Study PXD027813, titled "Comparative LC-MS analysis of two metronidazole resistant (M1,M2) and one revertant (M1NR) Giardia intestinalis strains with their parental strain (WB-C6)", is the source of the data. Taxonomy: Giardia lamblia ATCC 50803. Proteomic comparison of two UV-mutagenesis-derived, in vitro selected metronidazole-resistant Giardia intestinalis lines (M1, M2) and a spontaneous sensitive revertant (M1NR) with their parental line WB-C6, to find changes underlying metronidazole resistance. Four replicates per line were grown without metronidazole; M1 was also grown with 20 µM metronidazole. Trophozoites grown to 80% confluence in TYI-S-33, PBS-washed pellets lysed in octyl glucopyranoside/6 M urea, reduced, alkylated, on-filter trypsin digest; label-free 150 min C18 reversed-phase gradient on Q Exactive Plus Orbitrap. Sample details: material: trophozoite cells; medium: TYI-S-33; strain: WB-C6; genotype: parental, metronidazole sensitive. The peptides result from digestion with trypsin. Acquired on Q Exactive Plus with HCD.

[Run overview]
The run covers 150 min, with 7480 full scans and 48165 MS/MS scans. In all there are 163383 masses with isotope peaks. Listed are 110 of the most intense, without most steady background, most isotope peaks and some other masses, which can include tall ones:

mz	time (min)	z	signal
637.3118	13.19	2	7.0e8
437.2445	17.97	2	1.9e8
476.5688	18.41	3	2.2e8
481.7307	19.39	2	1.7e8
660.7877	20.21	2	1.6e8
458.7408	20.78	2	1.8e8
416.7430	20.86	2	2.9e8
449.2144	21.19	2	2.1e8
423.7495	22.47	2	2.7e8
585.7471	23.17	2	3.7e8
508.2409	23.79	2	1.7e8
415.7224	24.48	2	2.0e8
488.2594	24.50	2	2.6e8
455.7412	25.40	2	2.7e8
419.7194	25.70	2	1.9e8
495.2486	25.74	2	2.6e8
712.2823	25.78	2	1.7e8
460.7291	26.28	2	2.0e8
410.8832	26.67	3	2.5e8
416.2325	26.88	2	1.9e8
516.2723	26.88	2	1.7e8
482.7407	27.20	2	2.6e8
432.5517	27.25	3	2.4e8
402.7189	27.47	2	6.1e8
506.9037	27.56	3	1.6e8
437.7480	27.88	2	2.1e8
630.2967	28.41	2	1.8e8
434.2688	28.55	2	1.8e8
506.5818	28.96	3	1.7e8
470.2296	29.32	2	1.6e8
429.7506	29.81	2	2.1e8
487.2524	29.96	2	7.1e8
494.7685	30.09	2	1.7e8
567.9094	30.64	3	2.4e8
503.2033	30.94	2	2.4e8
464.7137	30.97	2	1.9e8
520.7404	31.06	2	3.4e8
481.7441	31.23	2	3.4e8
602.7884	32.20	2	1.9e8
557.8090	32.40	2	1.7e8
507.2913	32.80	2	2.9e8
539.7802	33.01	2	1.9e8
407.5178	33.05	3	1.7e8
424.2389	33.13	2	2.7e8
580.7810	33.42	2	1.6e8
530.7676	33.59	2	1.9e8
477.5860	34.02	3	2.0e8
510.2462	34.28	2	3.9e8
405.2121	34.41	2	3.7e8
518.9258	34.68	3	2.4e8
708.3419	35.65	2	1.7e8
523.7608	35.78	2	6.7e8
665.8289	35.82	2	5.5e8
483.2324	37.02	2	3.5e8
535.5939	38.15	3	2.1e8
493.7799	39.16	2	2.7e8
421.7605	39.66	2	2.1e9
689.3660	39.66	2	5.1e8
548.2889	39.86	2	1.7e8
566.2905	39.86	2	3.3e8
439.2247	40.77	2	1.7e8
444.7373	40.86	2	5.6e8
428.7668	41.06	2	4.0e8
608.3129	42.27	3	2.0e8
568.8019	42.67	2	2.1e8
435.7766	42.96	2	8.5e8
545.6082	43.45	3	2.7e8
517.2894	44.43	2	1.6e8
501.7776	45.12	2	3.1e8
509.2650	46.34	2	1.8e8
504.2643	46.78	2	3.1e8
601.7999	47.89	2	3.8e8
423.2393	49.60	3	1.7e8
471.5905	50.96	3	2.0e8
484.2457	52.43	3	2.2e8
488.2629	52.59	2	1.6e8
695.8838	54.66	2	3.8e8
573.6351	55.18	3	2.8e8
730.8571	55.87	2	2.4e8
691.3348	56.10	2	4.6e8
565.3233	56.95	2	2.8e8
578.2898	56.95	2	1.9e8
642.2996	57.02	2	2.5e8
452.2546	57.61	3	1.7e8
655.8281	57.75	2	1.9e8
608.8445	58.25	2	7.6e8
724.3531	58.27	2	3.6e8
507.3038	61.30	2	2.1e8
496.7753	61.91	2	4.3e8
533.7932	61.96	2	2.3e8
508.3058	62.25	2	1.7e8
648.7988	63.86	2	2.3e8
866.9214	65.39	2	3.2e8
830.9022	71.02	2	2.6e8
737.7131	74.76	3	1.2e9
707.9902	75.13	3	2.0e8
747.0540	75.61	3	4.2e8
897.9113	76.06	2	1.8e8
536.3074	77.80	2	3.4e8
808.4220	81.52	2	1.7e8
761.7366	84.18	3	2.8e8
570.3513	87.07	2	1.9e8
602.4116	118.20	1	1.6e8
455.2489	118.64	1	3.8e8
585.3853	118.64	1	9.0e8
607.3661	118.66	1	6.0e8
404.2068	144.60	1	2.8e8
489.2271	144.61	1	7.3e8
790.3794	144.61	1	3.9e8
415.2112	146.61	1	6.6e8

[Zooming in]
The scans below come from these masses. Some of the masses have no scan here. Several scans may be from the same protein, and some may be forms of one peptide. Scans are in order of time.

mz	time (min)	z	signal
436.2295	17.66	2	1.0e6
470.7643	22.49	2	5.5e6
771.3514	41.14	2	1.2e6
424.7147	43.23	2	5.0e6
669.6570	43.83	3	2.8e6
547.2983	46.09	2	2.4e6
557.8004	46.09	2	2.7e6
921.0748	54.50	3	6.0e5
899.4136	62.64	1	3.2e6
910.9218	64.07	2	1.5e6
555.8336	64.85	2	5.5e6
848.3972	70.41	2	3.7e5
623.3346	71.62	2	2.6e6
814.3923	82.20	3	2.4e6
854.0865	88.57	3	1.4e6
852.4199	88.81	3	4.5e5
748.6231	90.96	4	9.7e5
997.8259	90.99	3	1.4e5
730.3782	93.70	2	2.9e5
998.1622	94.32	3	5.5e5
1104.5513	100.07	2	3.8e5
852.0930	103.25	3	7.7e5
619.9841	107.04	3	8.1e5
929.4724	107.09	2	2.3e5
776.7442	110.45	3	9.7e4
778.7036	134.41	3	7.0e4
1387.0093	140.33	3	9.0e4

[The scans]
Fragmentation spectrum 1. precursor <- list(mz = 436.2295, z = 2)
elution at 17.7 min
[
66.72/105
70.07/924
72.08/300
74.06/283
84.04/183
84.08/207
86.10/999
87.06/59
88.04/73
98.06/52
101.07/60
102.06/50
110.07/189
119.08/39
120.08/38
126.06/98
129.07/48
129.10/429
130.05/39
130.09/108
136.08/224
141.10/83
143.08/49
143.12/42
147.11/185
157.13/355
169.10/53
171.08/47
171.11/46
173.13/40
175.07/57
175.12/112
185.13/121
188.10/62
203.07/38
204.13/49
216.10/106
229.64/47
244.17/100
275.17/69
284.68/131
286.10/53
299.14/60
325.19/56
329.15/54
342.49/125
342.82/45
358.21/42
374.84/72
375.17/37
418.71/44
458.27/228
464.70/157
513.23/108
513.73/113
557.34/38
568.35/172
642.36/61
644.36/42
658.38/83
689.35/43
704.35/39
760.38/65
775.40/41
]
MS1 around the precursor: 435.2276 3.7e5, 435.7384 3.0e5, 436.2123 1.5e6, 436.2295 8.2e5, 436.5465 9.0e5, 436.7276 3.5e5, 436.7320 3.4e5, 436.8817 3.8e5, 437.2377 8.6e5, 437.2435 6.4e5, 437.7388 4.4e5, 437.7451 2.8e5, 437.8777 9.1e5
Likeliest peptide: DSTPINPK (prob. 99%)
Source protein: Sun/nucleolar protein family protein (GL50803_0017199, A8BIF9)
Identified fragments: Imm-P 70.07 | Imm-T 74.06 | Imm-K-NH3 84.08 | Imm-L/I 86.10 | Imm-N 87.06 | a1 88.04 | y1-H2O 129.10 | y1-NH3 130.09 | y1 147.11 | a2 175.07 | b2 203.07 | y2 244.17 | y5(2+) 284.68 | b3-H2O 286.10 | int. PIN 325.19 | y3 358.21 | y5 568.35

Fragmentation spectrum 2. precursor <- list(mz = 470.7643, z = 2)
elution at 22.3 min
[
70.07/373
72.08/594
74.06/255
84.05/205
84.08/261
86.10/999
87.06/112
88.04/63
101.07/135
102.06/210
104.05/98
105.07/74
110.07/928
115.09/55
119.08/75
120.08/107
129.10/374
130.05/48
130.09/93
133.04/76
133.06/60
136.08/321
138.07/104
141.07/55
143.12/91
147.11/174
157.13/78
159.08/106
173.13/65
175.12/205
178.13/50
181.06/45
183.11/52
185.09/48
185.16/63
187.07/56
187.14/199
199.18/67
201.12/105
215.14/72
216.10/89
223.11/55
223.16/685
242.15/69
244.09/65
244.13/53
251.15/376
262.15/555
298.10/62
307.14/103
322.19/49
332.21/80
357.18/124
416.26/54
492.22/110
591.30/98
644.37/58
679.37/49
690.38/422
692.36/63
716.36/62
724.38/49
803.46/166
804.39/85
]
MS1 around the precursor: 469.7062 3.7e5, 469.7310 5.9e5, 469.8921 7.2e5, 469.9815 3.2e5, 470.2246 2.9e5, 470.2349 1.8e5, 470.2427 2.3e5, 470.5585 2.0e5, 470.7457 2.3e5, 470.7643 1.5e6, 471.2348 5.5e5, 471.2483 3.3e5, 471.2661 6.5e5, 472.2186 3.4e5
Likeliest peptide: HIVTLDSR (prob. 99%)
Source protein: Ankyrin repeat protein 1 (GL50803_00112557, A8B861)
Identified fragments: Imm-V 72.08 | Imm-T 74.06 | Imm-L/I 86.10 | Imm-D 88.04 | Imm-H 110.07 | int. VT-CO 173.13 | y1 175.12 | int. VT-H2O 183.11 | int. TL-CO 187.14 | int. VT 201.12 | int. TL 215.14 | a2 223.16 | b2 251.15 | y2 262.15 | b3-H2O 332.21 | y5 591.30 | b6 679.37 | y6 690.38 | y7 803.46

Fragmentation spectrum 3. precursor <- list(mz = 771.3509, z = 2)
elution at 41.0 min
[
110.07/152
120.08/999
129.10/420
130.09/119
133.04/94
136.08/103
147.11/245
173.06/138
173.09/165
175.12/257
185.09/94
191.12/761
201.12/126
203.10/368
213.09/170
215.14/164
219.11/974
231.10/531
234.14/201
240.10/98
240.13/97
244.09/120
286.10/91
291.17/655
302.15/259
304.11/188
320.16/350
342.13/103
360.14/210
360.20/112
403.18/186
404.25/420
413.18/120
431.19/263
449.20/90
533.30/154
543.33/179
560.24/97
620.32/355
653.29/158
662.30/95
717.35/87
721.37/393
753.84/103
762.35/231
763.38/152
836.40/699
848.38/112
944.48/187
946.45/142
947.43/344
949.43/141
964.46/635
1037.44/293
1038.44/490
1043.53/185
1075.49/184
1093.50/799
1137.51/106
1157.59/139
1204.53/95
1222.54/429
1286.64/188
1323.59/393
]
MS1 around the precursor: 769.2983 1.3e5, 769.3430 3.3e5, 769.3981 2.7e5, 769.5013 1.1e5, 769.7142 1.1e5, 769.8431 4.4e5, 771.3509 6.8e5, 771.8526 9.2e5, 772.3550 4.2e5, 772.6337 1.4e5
Likeliest peptide: FATEEQDTSELGSK (prob. 99%)
Source protein: Sun/nucleolar protein family protein (GL50803_0017199, A8BIF9)
Identified fragments: Imm-F 120.08 | y1-H2O 129.10 | y1-NH3 130.09 | y1 147.11 | int. AT 173.09 | a2 191.12 | int. TE-CO 203.10 | int. TE-H2O 213.09 | b2 219.11 | int. TE 231.10 | y2 234.14 | int. QD 244.09 | int. DTS-H2O 286.10 | y3 291.17 | b3-H2O 302.15 | int. DTS 304.11 | b3 320.16 | int. TEE-H2O 342.13 | int. TEE 360.14 | y4 404.25 | b4-H2O 431.19 | b4 449.20 | y5 533.30 | b5-H2O 560.24 | y6 620.32 | y12-H2O(2+) 653.29 | y12(2+) 662.30 | y7 721.37 | precursor-H2O(2+) 762.35 | y8 836.40 | y9-H2O 946.45 | y9-NH3 947.43 | y9 964.46 | y10-H2O 1075.49 | y10 1093.50 | y11-H2O 1204.53 | y11 1222.54 | y12 1323.59

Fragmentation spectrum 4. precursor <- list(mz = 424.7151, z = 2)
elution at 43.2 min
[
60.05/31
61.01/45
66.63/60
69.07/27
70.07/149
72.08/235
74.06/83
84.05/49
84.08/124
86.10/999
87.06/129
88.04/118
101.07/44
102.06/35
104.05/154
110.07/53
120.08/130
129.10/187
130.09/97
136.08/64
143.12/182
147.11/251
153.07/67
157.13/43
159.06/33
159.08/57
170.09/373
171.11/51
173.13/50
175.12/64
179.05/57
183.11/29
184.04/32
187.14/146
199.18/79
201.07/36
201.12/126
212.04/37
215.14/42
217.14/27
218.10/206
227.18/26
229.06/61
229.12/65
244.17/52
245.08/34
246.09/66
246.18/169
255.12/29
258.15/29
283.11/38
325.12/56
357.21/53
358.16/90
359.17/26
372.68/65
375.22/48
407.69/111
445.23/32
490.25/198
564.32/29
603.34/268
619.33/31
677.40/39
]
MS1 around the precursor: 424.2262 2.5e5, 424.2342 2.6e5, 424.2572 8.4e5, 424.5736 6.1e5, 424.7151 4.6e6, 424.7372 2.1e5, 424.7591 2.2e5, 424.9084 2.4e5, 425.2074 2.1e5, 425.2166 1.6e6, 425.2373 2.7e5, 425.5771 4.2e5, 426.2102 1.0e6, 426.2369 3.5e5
Likeliest peptide: NMLDEVK (prob. 90%)
Source protein: Long chain fatty acid CoA ligase 5 (GL50803_0021118, A0A644FBC3)
Identified fragments: Imm-V 72.08 | Imm-E-H2O 84.05 | Imm-K-NH3 84.08 | Imm-L/I 86.10 | a1 87.06 | Imm-D 88.04 | Imm-E 102.06 | Imm-M 104.05 | y1-H2O 129.10 | y1-NH3 130.09 | y1 147.11 | int. LD-CO 201.12 | a2 218.10 | b2-NH3 229.06 | int. LD 229.12 | int. DE 245.08 | b2 246.09 | y2 246.18 | y3-H2O 357.21 | int. LDE 358.16 | y3 375.22 | y4 490.25 | y5 603.34

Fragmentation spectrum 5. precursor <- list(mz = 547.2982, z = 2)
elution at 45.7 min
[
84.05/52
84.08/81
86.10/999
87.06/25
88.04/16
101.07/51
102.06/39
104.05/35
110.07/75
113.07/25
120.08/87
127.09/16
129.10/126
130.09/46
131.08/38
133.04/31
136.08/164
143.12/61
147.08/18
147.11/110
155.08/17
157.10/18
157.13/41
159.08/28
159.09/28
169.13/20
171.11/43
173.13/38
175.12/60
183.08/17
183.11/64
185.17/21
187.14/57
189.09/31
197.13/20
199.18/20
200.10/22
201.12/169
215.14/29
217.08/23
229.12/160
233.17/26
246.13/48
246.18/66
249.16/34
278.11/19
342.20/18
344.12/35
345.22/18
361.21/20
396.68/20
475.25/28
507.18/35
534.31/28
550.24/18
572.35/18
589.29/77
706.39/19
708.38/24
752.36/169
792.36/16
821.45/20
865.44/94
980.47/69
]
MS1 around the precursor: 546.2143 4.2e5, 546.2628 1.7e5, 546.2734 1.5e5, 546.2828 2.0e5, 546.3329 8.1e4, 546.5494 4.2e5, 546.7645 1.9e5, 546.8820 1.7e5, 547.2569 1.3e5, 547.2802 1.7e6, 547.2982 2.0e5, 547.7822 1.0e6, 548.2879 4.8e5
Likeliest peptide: no peptide assigned

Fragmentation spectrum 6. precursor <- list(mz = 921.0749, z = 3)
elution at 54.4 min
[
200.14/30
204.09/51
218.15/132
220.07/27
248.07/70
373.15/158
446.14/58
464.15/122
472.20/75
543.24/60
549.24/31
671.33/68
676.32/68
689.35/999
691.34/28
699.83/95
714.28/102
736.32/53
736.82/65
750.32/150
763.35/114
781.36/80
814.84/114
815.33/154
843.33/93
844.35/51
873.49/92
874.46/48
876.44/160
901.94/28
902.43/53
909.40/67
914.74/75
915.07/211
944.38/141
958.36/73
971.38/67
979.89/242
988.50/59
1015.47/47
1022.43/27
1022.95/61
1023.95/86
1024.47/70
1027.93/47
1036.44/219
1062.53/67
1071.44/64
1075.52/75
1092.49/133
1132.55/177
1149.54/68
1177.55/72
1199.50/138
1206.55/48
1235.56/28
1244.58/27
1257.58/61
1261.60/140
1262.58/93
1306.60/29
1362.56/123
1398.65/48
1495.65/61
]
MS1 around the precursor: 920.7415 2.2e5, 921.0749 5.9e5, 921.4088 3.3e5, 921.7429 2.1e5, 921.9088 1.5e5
Likeliest peptide: C(cam)STDLHEDLQYHEGSDAIPGSTEAK with an M+1 precursor (prob. 99%)
Source protein: Ankyrin repeat protein 1 (GL50803_00112557, A8B861)
Identified fragments: y2-H2O 200.14 | y2 218.15 | a2 220.07 | b2 248.07 | b4-H2O 446.14 | b4 464.15 | int. PGSTE 472.20 | int. PGSTEA 543.24 | y7-H2O 671.33 | y7 689.35 | y14(2+) 699.83 | b6 714.28 | b12(2+) 750.32 | y15(2+) 781.36 | b13(2+) 814.84 | a7 815.33 | b7 843.33 | y17(2+) 901.94 | precursor-H2O(3+) 914.74 | precursor-NH3(3+) 915.07 | b16(2+) 944.38 | b8 958.36 | b17-NH3(2+) 971.38 | b17(2+) 979.89 | y10 988.50 | y19(2+) 1023.95 | b18-NH3(2+) 1027.93 | b18(2+) 1036.44 | b9 1071.44 | y11 1075.52 | y20(2+) 1092.49 | y12 1132.55 | b10 1199.50 | y22(2+) 1206.55 | y13-NH3 1244.58 | y13 1261.60 | b11 1362.56 | y14 1398.65

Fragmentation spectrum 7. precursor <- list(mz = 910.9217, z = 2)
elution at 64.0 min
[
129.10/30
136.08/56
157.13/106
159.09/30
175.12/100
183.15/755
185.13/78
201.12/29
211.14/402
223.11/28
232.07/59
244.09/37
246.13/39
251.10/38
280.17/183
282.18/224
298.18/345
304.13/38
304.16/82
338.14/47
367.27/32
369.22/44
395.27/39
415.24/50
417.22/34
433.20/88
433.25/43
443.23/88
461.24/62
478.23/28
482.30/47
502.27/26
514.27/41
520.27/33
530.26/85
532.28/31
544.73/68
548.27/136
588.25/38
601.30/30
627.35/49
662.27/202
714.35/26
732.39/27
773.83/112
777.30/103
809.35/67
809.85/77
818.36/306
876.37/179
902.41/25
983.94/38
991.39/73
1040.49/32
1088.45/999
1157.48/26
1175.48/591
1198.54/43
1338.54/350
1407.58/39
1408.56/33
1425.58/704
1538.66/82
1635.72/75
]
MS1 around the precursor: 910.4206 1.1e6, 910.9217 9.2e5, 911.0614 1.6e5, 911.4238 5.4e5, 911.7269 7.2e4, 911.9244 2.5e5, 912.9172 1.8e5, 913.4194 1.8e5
Likeliest peptide: ALPISYSPDVDNDEER with an M+1 precursor (prob. 99%)
Source protein: Ankyrin repeat protein 1 (GL50803_00112557, A8B861)
Identified fragments: Imm-Y 136.08 | a2 157.13 | y1 175.12 | int. LP-CO 183.15 | b2 185.13 | int. IS 201.12 | int. LP 211.14 | int. SY-CO 223.11 | int. SY 251.10 | int. PIS-H2O 280.17 | b3 282.18 | int. PIS 298.18 | y2 304.16 | int. SYS 338.14 | a4 367.27 | b4 395.27 | int. PISY 461.24 | b5 482.30 | y9(2+) 544.73 | int. PISYS 548.27 | y10(2+) 588.25 | b6-H2O 627.35 | y5 662.27 | b7 732.39 | y6 777.30 | y14-H2O(2+) 809.35 | y14-NH3(2+) 809.85 | y14(2+) 818.36 | y7 876.37 | y8 991.39 | y9 1088.45 | y10-H2O 1157.48 | y10 1175.48 | y11 1338.54 | y12-H2O 1407.58 | y12-NH3 1408.56 | y12 1425.58 | y13 1538.66 | y14 1635.72

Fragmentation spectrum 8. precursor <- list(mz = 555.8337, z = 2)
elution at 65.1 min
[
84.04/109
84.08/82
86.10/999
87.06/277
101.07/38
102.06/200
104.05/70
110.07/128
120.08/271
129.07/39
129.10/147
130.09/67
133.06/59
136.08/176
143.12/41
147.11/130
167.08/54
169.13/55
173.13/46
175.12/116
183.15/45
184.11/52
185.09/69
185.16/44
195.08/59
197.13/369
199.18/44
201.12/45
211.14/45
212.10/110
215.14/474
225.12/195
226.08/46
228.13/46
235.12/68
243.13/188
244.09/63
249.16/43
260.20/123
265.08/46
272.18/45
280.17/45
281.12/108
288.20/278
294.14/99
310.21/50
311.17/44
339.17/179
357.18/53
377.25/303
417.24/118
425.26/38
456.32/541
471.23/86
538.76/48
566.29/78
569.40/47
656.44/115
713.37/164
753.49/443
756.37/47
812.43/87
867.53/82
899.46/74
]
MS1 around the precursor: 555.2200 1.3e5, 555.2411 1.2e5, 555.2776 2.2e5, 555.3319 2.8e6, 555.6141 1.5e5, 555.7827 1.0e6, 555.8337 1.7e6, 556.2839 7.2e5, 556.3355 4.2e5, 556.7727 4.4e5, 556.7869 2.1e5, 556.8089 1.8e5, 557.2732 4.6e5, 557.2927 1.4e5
Likeliest peptide: ELNPSIPVLK with an M+1 precursor (prob. 99%)
Source protein: Long chain fatty acid CoA ligase 5 (GL50803_0021118, A0A644FBC3)
Identified fragments: Imm-E-H2O 84.04 | Imm-K-NH3 84.08 | Imm-L/I 86.10 | Imm-N 87.06 | a1 102.06 | y1-H2O 129.10 | y1-NH3 130.09 | y1 147.11 | int. PS-H2O 167.08 | int. PV-CO 169.13 | int. SI-CO 173.13 | int. IP-CO 183.15 | int. NP-CO 184.11 | int. PS 185.09 | int. PV 197.13 | int. SI 201.12 | int. IP 211.14 | int. NP 212.10 | a2 215.14 | b2-H2O 225.12 | int. LN 228.13 | b2 243.13 | y2 260.20 | int. IPV 310.21 | b3-H2O 339.17 | b3 357.18 | y7(2+) 377.25 | y8-H2O(2+) 425.26 | y4 456.32 | y5 569.40 | y6 656.44 | y7 753.49 | y8 867.53

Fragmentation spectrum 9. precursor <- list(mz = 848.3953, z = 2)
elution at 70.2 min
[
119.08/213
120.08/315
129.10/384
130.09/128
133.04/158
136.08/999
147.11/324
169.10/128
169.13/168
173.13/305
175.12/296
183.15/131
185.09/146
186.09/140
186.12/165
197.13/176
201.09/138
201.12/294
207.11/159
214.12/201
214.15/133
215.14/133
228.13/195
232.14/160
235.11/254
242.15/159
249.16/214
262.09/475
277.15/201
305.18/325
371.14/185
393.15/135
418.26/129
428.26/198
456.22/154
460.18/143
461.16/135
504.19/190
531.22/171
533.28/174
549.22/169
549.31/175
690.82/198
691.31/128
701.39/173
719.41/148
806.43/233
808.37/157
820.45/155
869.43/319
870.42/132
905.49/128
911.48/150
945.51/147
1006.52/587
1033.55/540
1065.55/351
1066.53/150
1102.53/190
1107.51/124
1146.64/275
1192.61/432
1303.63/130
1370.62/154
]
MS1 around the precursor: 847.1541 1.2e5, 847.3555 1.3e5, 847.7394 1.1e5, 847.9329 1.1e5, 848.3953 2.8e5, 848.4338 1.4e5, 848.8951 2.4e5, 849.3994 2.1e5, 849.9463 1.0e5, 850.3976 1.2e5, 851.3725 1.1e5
Likeliest peptide: TC(cam)NQWGETGLMISAK (prob. 99%)
Source protein: Ankyrin repeat protein 1 (GL50803_00112557, A8B861)
Identified fragments: y1-H2O 129.10 | y1-NH3 130.09 | Imm-C(cam) 133.04 | y1 147.11 | y2-NH3 201.12 | b2 262.09 | y3 305.18 | y4 418.26 | b4 504.19 | y5 549.31 | y7 719.41 | y8 820.45 | y10 1006.52 | y11 1192.61 | y12-NH3 1303.63

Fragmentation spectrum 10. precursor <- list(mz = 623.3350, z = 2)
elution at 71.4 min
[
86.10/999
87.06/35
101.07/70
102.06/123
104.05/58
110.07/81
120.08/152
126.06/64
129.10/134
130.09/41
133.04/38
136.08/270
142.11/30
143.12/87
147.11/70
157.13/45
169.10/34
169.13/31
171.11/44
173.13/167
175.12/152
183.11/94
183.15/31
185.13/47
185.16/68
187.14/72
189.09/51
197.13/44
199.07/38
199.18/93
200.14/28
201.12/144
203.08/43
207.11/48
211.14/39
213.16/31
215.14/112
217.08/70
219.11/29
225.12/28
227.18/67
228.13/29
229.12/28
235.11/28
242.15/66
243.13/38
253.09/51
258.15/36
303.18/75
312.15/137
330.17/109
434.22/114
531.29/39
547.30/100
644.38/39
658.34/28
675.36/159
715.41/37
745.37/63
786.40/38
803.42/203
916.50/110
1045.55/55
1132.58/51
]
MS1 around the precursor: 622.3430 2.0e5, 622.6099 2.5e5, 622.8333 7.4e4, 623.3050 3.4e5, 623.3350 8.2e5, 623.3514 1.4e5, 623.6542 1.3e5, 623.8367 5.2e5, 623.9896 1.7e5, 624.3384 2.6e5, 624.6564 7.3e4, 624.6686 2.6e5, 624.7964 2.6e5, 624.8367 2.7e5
Likeliest peptide: LSELQQLMQR (prob. 99%)
Source protein: Ankyrin repeat protein 1 (GL50803_00112557, A8B861)
Identified fragments: Imm-L/I 86.10 | Imm-Q 101.07 | Imm-E 102.06 | Imm-M 104.05 | a2 173.13 | y1 175.12 | b2-H2O 183.11 | int. SE-CO 189.09 | int. SE-H2O 199.07 | b2 201.12 | int. EL-CO 215.14 | int. SE 217.08 | int. EL-H2O 225.12 | int. LQ 242.15 | int. EL 243.13 | y2 303.18 | b3-H2O 312.15 | b3 330.17 | y3 434.22 | y4 547.30 | y5-NH3 658.34 | y5 675.36 | y6-NH3 786.40 | y6 803.42 | y7 916.50 | y8 1045.55 | y9 1132.58

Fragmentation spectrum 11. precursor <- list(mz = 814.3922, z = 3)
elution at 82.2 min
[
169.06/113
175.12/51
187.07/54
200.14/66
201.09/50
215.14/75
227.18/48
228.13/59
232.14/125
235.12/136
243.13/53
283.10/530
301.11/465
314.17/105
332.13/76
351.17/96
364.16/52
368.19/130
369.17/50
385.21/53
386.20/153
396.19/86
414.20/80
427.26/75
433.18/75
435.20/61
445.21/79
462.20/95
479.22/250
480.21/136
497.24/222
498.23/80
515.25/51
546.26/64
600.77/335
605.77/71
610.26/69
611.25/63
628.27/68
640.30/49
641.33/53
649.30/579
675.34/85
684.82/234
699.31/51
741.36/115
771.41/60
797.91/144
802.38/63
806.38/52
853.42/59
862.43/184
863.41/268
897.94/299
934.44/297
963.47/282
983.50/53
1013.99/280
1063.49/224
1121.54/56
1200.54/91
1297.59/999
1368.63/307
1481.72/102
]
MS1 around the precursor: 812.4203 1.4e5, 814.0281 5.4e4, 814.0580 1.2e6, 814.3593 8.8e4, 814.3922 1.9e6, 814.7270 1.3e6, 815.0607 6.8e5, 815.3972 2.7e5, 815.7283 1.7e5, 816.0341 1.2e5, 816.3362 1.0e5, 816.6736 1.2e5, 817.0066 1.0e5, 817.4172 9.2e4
Likeliest peptide: EGNLTMAELLAPHEAGMTNVEGR with an M+1 precursor (prob. 99%)
Source protein: Ankyrin repeat protein 1 (GL50803_00112557, A8B861)
Identified fragments: b2-H2O 169.06 | y1 175.12 | b2 187.07 | int. NL-CO 200.14 | int. AE 201.09 | int. LT 215.14 | int. LL 227.18 | int. NL 228.13 | y2 232.14 | int. PH 235.12 | int. EL 243.13 | b3-H2O 283.10 | b3 301.11 | int. AEL 314.17 | int. MAE 332.13 | int. PHE 364.16 | a4 386.20 | b4-H2O 396.19 | b4 414.20 | int. AELL 427.26 | int. TMAE 433.18 | int. APHE 435.20 | int. MAEL 445.21 | b5-H2O 497.24 | b5 515.25 | y11(2+) 600.77 | b6-H2O 628.27 | y12-H2O(2+) 640.30 | y12(2+) 649.30 | y6 675.34 | y13(2+) 684.82 | b7-H2O 699.31 | y14(2+) 741.36 | y15(2+) 797.91 | y7 806.38 | y16-H2O(2+) 853.42 | y16(2+) 862.43 | y8 863.41 | y17(2+) 897.94 | y9 934.44 | y18(2+) 963.47 | y19(2+) 1013.99 | y10 1063.49 | y11 1200.54 | y12 1297.59 | y13 1368.63 | y14 1481.72

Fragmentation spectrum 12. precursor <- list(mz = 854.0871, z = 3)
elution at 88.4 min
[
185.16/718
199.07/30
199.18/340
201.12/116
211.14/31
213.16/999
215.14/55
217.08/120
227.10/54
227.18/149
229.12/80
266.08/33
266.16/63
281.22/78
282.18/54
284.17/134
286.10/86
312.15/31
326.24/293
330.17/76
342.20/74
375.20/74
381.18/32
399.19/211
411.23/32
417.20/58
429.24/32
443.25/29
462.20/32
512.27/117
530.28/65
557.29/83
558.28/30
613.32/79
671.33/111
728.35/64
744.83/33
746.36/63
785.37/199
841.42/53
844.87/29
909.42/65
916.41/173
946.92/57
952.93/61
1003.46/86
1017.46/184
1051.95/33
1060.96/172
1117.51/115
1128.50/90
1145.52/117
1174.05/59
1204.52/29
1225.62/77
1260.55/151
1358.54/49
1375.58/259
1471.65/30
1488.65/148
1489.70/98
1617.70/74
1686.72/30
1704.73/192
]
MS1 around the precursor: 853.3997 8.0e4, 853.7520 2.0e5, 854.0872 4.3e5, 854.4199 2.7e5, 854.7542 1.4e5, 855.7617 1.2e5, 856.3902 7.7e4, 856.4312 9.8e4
Likeliest peptide: VLIIDTSISELDDQTMNNC(cam)LHK with an M+1 precursor (prob. 99%)
Source protein: Long chain fatty acid CoA ligase 5 (GL50803_0021118, A0A644FBC3)
Identified fragments: a2 185.16 | int. DT-H2O 199.07 | int. LI-CO 199.18 | int. SI 201.12 | b2 213.16 | int. DT 217.08 | int. LI 227.18 | int. ID 229.12 | y2-H2O 266.16 | y2 284.17 | int. IDT-H2O 312.15 | b3 326.24 | int. IDT 330.17 | int. IID 342.20 | int. IDTS 417.20 | int. IIDT 443.25 | y4 557.29 | y5 671.33 | y12(2+) 744.83 | y6 785.37 | y15(2+) 909.42 | y7 916.41 | y16(2+) 952.93 | y17(2+) 1003.46 | y8 1017.46 | y18-H2O(2+) 1051.95 | y18(2+) 1060.96 | y19(2+) 1117.51 | y9-NH3 1128.50 | y9 1145.52 | y20(2+) 1174.05 | y10 1260.55 | y11-NH3 1358.54 | y11 1375.58 | y12-NH3 1471.65 | y12 1488.65 | y13 1617.70 | y14-H2O 1686.72 | y14 1704.73

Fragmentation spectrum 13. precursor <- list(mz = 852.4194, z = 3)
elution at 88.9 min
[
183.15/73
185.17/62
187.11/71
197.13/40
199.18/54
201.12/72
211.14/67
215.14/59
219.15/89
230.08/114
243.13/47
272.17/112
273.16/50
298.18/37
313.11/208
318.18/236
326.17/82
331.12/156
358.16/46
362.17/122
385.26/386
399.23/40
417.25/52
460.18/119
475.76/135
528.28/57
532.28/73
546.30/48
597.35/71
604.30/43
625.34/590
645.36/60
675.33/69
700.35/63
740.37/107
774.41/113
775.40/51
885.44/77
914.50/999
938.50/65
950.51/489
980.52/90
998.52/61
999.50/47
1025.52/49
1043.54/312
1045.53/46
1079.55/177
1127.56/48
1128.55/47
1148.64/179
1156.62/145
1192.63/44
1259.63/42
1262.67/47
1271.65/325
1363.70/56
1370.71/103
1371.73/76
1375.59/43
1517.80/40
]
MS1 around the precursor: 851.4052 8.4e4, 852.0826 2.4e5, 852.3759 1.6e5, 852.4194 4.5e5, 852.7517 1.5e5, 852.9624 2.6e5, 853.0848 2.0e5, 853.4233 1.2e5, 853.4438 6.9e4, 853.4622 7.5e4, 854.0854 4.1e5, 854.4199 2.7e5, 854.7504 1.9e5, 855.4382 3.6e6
Likeliest peptide: DNTFPVTSSIDGQIEPLDPQQPR with an M+1 precursor (prob. 90%)
Source protein: Ankyrin repeat protein 1 (GL50803_00112557, A8B861)
Identified fragments: b2 230.08 | y2 272.17 | int. PVT 298.18 | b3-H2O 313.11 | int. PLD 326.17 | b3 331.12 | y6-NH3(2+) 362.17 | b4-H2O 460.18 | y8(2+) 475.76 | y5 625.34 | y6 740.37 | y8 950.51 | y9 1079.55 | y10 1192.63

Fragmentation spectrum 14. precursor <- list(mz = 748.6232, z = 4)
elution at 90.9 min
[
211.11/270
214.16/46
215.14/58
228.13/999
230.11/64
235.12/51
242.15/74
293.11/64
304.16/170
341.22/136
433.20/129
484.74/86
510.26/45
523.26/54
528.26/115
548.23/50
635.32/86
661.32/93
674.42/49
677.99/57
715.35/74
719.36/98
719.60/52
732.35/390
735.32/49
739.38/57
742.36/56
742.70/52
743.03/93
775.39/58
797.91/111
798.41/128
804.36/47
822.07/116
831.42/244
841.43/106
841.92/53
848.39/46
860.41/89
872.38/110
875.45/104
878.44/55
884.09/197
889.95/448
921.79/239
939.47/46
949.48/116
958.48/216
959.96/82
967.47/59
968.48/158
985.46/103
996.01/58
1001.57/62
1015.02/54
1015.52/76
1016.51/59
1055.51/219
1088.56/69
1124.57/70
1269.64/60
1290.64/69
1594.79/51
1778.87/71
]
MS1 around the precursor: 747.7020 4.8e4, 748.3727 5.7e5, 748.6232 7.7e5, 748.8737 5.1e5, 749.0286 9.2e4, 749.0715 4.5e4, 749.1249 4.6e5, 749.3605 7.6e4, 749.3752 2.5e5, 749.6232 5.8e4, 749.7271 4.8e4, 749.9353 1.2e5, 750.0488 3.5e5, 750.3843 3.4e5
Likeliest peptide: VQIADGC(cam)AFIHPSPLDTISHVALDEER with an M+1 precursor (prob. 99%)
Source protein: Long chain fatty acid CoA ligase 5 (GL50803_0021118, A0A644FBC3)
Identified fragments: b2-NH3 211.11 | int. QI-CO 214.16 | int. TI 215.14 | b2 228.13 | int. HP 235.12 | int. QI 242.15 | y2 304.16 | b3 341.22 | y3 433.20 | y8(2+) 484.74 | b5-NH3 510.26 | y9(2+) 528.26 | y4 548.23 | y11(2+) 635.32 | y5 661.32 | y6 732.35 | y14(2+) 797.91 | y14(2+) iso1 798.41 | y22(3+) 822.07 | y7 831.42 | y15(2+) 841.43 | y23(3+) 860.41 | y24(3+) 884.09 | y16(2+) 889.95 | y25(3+) 921.79 | b26(3+) 939.47 | y17-H2O(2+) 949.48 | y17(2+) 958.48 | b18-NH3(2+) 959.96 | y8 968.48 | y18(2+) 1015.02 | y18(2+) iso1 1015.52 | y9 1055.51 | y19(2+) 1088.56 | y11 1269.64 | y14 1594.79 | y16 1778.87

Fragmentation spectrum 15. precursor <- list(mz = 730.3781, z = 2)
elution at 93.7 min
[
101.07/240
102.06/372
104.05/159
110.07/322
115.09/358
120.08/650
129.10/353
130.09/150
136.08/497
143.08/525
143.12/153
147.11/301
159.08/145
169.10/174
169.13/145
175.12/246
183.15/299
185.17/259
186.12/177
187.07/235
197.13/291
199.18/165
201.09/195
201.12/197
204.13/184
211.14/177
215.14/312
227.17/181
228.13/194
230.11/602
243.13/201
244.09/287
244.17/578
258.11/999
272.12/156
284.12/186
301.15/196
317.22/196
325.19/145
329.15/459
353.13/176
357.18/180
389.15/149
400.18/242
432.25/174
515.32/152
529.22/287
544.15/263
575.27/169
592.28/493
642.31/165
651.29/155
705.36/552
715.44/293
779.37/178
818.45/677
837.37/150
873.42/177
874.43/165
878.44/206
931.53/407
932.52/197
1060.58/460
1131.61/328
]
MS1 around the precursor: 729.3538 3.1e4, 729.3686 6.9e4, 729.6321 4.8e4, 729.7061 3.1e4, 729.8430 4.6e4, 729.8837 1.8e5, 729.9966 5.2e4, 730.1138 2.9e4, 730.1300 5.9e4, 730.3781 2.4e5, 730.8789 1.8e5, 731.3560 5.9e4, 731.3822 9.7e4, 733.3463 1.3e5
Likeliest peptide: AADAAEILIC(cam)DLGK (prob. 99%)
Source protein: Ankyrin repeat protein 1 (GL50803_00112557, A8B861)
Identified fragments: Imm-E 102.06 | a2 115.09 | y1-H2O 129.10 | y1-NH3 130.09 | b2 143.08 | y1 147.11 | int. AD-CO 159.08 | y2-H2O 186.12 | int. AD 187.07 | int. IL-CO 199.18 | int. AE 201.09 | y2 204.13 | int. EI-CO 215.14 | int. IL 227.17 | a3 230.11 | int. EI 243.13 | b3 258.11 | int. AAE 272.12 | a4 301.15 | y3 317.22 | b4 329.15 | int. IC(cam)D 389.15 | b5 400.18 | y4 432.25 | b6 529.22 | y5 592.28 | b7 642.31 | y6 705.36 | y7 818.45 | y8 931.53 | y9 1060.58 | y10 1131.61

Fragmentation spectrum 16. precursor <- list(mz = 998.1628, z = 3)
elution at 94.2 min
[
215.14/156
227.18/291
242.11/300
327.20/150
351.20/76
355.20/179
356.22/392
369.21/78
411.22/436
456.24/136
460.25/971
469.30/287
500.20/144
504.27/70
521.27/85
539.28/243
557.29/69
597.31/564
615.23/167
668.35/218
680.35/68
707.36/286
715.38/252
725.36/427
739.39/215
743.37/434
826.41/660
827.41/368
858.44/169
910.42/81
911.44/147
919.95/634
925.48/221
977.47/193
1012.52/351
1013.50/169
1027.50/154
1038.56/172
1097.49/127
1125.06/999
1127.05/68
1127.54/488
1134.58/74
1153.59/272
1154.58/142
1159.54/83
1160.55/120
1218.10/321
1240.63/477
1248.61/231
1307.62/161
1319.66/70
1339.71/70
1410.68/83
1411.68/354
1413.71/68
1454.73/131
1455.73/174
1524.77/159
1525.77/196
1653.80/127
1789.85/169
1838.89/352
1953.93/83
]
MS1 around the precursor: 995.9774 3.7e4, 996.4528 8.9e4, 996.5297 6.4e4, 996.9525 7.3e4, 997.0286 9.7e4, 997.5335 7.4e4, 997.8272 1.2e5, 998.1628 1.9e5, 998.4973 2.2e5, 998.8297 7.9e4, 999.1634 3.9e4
Likeliest peptide: SPGLTTWPVVDPATDDVIDSVSAAHPTSR with an M+1 precursor (prob. 99%)
Source protein: Sun/nucleolar protein family protein (GL50803_0017199, A8BIF9)
Identified fragments: int. LT 215.14 | b3 242.11 | a4 327.20 | b4 355.20 | int. PGLT 369.21 | int. PVVD 411.22 | b5 456.24 | y4 460.25 | int. PATDD 500.20 | b6-H2O 539.28 | b6 557.29 | y5 597.31 | y6 668.35 | a7 715.38 | b7-H2O 725.36 | y7 739.39 | b7 743.37 | y8 826.41 | y18-NH3(2+) 911.44 | y18(2+) 919.95 | y9 925.48 | y19(2+) 977.47 | y10 1012.52 | b10 1038.56 | y22(2+) 1125.06 | y11 1127.54 | b11 1153.59 | y23(2+) 1218.10 | y12 1240.63 | y13 1339.71 | y14 1454.73 | y14 iso1 1455.73 | y16-NH3 1653.80 | y18 1838.89 | y19 1953.93

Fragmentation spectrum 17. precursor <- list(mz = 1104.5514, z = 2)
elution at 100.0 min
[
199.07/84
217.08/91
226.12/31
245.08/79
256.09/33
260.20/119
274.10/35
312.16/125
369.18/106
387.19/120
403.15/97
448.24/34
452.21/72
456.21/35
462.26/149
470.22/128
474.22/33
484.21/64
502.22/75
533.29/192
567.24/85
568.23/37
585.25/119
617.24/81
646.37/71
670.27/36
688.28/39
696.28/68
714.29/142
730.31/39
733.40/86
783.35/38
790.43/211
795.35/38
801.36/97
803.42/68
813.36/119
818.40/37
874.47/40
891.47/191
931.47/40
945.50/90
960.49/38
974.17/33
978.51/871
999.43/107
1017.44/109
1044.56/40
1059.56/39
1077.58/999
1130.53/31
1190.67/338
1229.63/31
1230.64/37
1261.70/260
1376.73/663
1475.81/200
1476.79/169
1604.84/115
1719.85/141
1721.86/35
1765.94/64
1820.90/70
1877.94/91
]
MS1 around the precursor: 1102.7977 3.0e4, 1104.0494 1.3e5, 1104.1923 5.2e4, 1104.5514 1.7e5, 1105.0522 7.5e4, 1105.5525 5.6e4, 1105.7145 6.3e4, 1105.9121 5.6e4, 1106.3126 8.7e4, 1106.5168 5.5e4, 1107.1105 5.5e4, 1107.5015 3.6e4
Likeliest peptide: ESIGTDEVDAIVSTGSLASDLK with an M+1 precursor (prob. 99%)
Source protein: Ankyrin repeat protein 1 (GL50803_00112557, A8B861)
Identified fragments: b2-H2O 199.07 | b2 217.08 | int. DE 245.08 | int. GTD-H2O 256.09 | y2 260.20 | int. GTD 274.10 | b3-H2O 312.16 | b4-H2O 369.18 | b4 387.19 | int. GTDE 403.15 | y4 462.26 | b5-H2O 470.22 | y5 533.29 | b6-H2O 585.25 | y6 646.37 | b7-H2O 714.29 | y7 733.40 | y8 790.43 | b8-H2O 813.36 | y9 891.47 | y10-H2O 960.49 | y10 978.51 | b10-H2O 999.43 | b10 1017.44 | y11-H2O 1059.56 | y11 1077.58 | b11 1130.53 | y12 1190.67 | y13 1261.70 | y14 1376.73 | y15 1475.81 | y16 1604.84 | y17 1719.85 | y18 1820.90 | y19 1877.94

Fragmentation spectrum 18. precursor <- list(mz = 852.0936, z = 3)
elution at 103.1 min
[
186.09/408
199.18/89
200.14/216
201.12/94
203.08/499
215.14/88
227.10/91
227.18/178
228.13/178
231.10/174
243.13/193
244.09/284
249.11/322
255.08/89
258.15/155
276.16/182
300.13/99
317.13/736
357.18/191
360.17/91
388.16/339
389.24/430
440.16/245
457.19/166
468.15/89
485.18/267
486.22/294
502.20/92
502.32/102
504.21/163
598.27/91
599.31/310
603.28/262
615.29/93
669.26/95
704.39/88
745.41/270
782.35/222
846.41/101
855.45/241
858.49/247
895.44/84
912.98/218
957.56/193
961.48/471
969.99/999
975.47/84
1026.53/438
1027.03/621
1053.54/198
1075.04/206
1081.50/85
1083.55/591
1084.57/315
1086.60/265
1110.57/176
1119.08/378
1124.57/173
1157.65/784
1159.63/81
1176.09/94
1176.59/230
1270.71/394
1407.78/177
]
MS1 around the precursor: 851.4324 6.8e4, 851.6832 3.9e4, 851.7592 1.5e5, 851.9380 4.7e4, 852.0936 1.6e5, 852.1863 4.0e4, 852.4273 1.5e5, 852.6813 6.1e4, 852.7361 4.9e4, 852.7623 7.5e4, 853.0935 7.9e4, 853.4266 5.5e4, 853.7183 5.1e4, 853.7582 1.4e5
Likeliest peptide: MANANINDSNTHIAEVINEILEK with an M+1 precursor (prob. 99%)
Source protein: Long chain fatty acid CoA ligase 5 (GL50803_0021118, A0A644FBC3)
Identified fragments: int. AN 186.09 | int. IL-CO 199.18 | int. NI-CO 200.14 | b2 203.08 | int. EI-CO 215.14 | int. IL 227.18 | int. NI 228.13 | int. EI 243.13 | int. NE 244.09 | y2-H2O 258.15 | y2 276.16 | int. NAN 300.13 | b3 317.13 | int. INE 357.18 | a4 360.17 | b4 388.16 | y3 389.24 | b5-NH3 485.18 | b5 502.20 | y4 502.32 | b6-NH3 598.27 | b6 615.29 | y12(2+) 704.39 | y6 745.41 | y15(2+) 855.45 | y7 858.49 | y16(2+) 912.98 | y8 957.56 | y17-NH3(2+) 961.48 | y17(2+) 969.99 | y18(2+) 1026.53 | y18(2+) iso1 1027.03 | y19-NH3(2+) 1075.04 | y19(2+) 1083.55 | y9 1086.60 | y20-NH3(2+) 1110.57 | y20(2+) 1119.08 | y10 1157.65 | y21(2+) 1176.09 | y21(2+) iso1 1176.59 | y11 1270.71 | y12 1407.78

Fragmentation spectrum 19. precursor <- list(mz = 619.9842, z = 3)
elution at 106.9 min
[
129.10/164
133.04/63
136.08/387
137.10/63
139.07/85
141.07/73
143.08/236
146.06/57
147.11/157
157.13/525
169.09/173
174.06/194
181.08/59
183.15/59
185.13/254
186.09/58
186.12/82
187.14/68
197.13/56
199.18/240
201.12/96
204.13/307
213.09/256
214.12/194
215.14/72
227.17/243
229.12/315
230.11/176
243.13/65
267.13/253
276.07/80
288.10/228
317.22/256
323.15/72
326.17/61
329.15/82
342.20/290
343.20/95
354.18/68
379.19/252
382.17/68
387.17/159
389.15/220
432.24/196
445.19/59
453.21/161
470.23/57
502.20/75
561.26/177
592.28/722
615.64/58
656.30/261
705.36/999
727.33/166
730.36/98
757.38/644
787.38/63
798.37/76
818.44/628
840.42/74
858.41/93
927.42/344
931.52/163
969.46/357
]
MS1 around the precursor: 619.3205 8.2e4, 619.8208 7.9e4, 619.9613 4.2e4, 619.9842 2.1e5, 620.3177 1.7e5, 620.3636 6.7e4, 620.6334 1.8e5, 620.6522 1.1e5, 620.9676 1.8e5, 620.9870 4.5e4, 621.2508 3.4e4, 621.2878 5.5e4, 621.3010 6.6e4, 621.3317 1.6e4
Relative to scan 15, the neutral mass is about 398.19 Da heavier. Recurring here: scan 15's y1, y2, y3, y4, y5, y6, y7 and y8. Moved by the same mass: that scan's b3 to 656.30 (b8 here), b4 to 727.33 (b9 here), b5 to 798.37 (b10 here), b6 to 927.42 (b11 here).
Likeliest peptide: AAAANAADAAEILIC(cam)DLGK (prob. 99%)
Source protein: Ankyrin repeat protein 1 (GL50803_00112557, A8B861)
Identified fragments: y1-H2O 129.10 | Imm-C(cam) 133.04 | b2 143.08 | y1 147.11 | int. AN 186.09 | a3 186.12 | int. IL-CO 199.18 | int. DL-CO 201.12 | y2 204.13 | b3 214.12 | int. EI-CO 215.14 | int. IL 227.17 | int. DL 229.12 | int. EI 243.13 | int. C(cam)D 276.07 | y3 317.22 | int. AADA 329.15 | b5-NH3 382.17 | int. IC(cam)D 389.15 | y4 432.24 | b6-NH3 453.21 | b6 470.23 | y5 592.28 | b8 656.30 | y6 705.36 | b9 727.33 | y14(2+) 730.36 | b10 798.37 | y7 818.44 | b11 927.42 | y8 931.52

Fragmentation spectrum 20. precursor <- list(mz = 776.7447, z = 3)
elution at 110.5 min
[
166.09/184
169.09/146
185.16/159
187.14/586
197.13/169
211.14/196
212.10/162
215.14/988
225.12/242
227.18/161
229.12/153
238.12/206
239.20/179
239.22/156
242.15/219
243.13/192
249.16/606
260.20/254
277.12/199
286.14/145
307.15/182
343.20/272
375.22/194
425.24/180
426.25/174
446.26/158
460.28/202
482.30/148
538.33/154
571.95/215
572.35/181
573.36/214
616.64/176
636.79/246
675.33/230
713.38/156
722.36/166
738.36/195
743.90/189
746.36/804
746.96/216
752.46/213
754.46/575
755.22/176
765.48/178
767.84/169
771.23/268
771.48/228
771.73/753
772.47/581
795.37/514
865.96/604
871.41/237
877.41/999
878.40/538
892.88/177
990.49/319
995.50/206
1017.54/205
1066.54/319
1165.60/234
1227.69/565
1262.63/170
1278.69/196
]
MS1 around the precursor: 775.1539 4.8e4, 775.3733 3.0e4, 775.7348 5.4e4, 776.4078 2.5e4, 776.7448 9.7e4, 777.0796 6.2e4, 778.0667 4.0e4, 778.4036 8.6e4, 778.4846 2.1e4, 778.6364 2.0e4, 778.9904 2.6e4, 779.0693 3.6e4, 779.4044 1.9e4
Likeliest peptide: TLQLLEDVGPTGLLMANDADLK with an M+1 precursor (prob. 90%)
Source protein: Sun/nucleolar protein family protein (GL50803_0017199, A8BIF9)
Identified fragments: a2 187.14 | b2-H2O 197.13 | b2 215.14 | y2 260.20 | b3 343.20 | y3 375.22 | y4 446.26 | int. PTGLL 482.30 | y6 675.33 | y7 746.36 | y17-NH3(2+) 871.41 | y8 877.41 | y9 990.49

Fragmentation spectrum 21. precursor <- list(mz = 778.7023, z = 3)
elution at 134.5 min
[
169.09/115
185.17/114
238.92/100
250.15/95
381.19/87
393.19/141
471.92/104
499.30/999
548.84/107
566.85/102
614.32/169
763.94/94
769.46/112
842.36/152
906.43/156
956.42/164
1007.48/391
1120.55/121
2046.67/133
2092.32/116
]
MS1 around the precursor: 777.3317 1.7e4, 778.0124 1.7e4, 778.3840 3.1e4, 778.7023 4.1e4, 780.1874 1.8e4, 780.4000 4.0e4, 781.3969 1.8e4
Likeliest peptide: EYGYDTIIQMLTEYDPINR (prob. 90%)
Source protein: Ankyrin repeat protein 1 (GL50803_00112557, A8B861)
Identified fragments: y4(2+) 250.15 | y4 499.30 | y5 614.32 | b7 842.36 | y7 906.43 | y8 1007.48 | y9 1120.55

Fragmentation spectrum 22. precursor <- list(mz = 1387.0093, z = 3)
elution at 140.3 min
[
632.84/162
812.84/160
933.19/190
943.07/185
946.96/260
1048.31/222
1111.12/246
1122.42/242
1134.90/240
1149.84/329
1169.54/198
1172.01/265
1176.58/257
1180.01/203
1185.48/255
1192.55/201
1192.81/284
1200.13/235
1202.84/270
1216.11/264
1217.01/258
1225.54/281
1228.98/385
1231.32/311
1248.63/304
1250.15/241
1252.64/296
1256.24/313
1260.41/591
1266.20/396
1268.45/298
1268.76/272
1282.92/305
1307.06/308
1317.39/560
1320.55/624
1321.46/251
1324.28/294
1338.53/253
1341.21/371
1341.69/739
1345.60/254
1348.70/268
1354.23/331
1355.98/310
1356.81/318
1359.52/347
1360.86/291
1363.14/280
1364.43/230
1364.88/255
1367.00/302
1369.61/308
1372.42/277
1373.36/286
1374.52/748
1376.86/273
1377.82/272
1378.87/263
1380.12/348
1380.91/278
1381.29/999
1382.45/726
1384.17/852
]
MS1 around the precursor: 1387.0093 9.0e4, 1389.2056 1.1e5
Likeliest peptide: no confident match

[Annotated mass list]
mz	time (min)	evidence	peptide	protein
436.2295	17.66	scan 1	DSTPINPK	Sun/nucleolar protein family protein (A8BIF9)
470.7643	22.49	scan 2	HIVTLDSR	Ankyrin repeat protein 1 (A8B861)
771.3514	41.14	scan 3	FATEEQDTSELGSK	Sun/nucleolar protein family protein (A8BIF9)
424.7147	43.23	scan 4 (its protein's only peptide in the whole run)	NMLDEVK	Long chain fatty acid CoA ligase 5 (A0A644FBC3) (rests on one peptide)
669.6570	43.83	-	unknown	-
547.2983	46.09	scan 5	unknown	-
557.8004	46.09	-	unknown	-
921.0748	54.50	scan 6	C(cam)STDLHEDLQYHEGSDAIPGSTEAK with an M+1 precursor	Ankyrin repeat protein 1 (A8B861)
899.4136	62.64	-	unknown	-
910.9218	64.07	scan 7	ALPISYSPDVDNDEER with an M+1 precursor	Ankyrin repeat protein 1 (A8B861)
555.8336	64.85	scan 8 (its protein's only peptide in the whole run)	ELNPSIPVLK with an M+1 precursor	Long chain fatty acid CoA ligase 5 (A0A644FBC3) (rests on one peptide)
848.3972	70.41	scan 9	TC(cam)NQWGETGLMISAK	Ankyrin repeat protein 1 (A8B861)
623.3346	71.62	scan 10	LSELQQLMQR	Ankyrin repeat protein 1 (A8B861)
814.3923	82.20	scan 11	EGNLTMAELLAPHEAGMTNVEGR with an M+1 precursor	Ankyrin repeat protein 1 (A8B861)
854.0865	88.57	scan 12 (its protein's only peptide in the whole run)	VLIIDTSISELDDQTMNNC(cam)LHK with an M+1 precursor	Long chain fatty acid CoA ligase 5 (A0A644FBC3) (rests on one peptide)
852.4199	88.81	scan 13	DNTFPVTSSIDGQIEPLDPQQPR with an M+1 precursor	Ankyrin repeat protein 1 (A8B861)
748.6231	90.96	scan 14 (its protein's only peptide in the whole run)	VQIADGC(cam)AFIHPSPLDTISHVALDEER with an M+1 precursor	Long chain fatty acid CoA ligase 5 (A0A644FBC3) (rests on one peptide)
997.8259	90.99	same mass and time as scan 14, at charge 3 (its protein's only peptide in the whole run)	VQIADGC(cam)AFIHPSPLDTISHVALDEER with an M+1 precursor	Long chain fatty acid CoA ligase 5 (A0A644FBC3) (rests on one peptide)
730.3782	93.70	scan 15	AADAAEILIC(cam)DLGK	Ankyrin repeat protein 1 (A8B861)
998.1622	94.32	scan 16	SPGLTTWPVVDPATDDVIDSVSAAHPTSR with an M+1 precursor	Sun/nucleolar protein family protein (A8BIF9)
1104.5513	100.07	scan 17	ESIGTDEVDAIVSTGSLASDLK with an M+1 precursor	Ankyrin repeat protein 1 (A8B861)
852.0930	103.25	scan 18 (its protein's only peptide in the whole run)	MANANINDSNTHIAEVINEILEK with an M+1 precursor	Long chain fatty acid CoA ligase 5 (A0A644FBC3) (rests on one peptide)
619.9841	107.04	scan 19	AAAANAADAAEILIC(cam)DLGK	Ankyrin repeat protein 1 (A8B861)
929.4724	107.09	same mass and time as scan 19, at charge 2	AAAANAADAAEILIC(cam)DLGK	Ankyrin repeat protein 1 (A8B861)
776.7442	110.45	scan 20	TLQLLEDVGPTGLLMANDADLK with an M+1 precursor	Sun/nucleolar protein family protein (A8BIF9)
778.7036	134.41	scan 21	EYGYDTIIQMLTEYDPINR	Ankyrin repeat protein 1 (A8B861)
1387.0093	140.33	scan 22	unknown	-

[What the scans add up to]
- Scans 1, 3, 16 and 20: 4 peptides of Sun/nucleolar protein family protein (GL50803_0017199, A8BIF9). These scans cover residues 37-44, 102-115, 195-216 and 348-376 of its 742 residues.
- Scans 2, 6, 7, 9, 10, 11, 13, 15, 17, 19 and 21: 11 peptides of Ankyrin repeat protein 1 (GL50803_00112557, A8B861). These scans cover residues 33-70, 94-101, 107-125, 171-189, 201-210, 329-353, 420-435, 472-493 and 513-535 of its 815 residues.
- Scans 4, 8, 12, 14 and 18: 5 peptides of Long chain fatty acid CoA ligase 5 (GL50803_0021118, A0A644FBC3). These scans cover residues 4-40, 173-194, 251-273 and 288-294 of its 746 residues.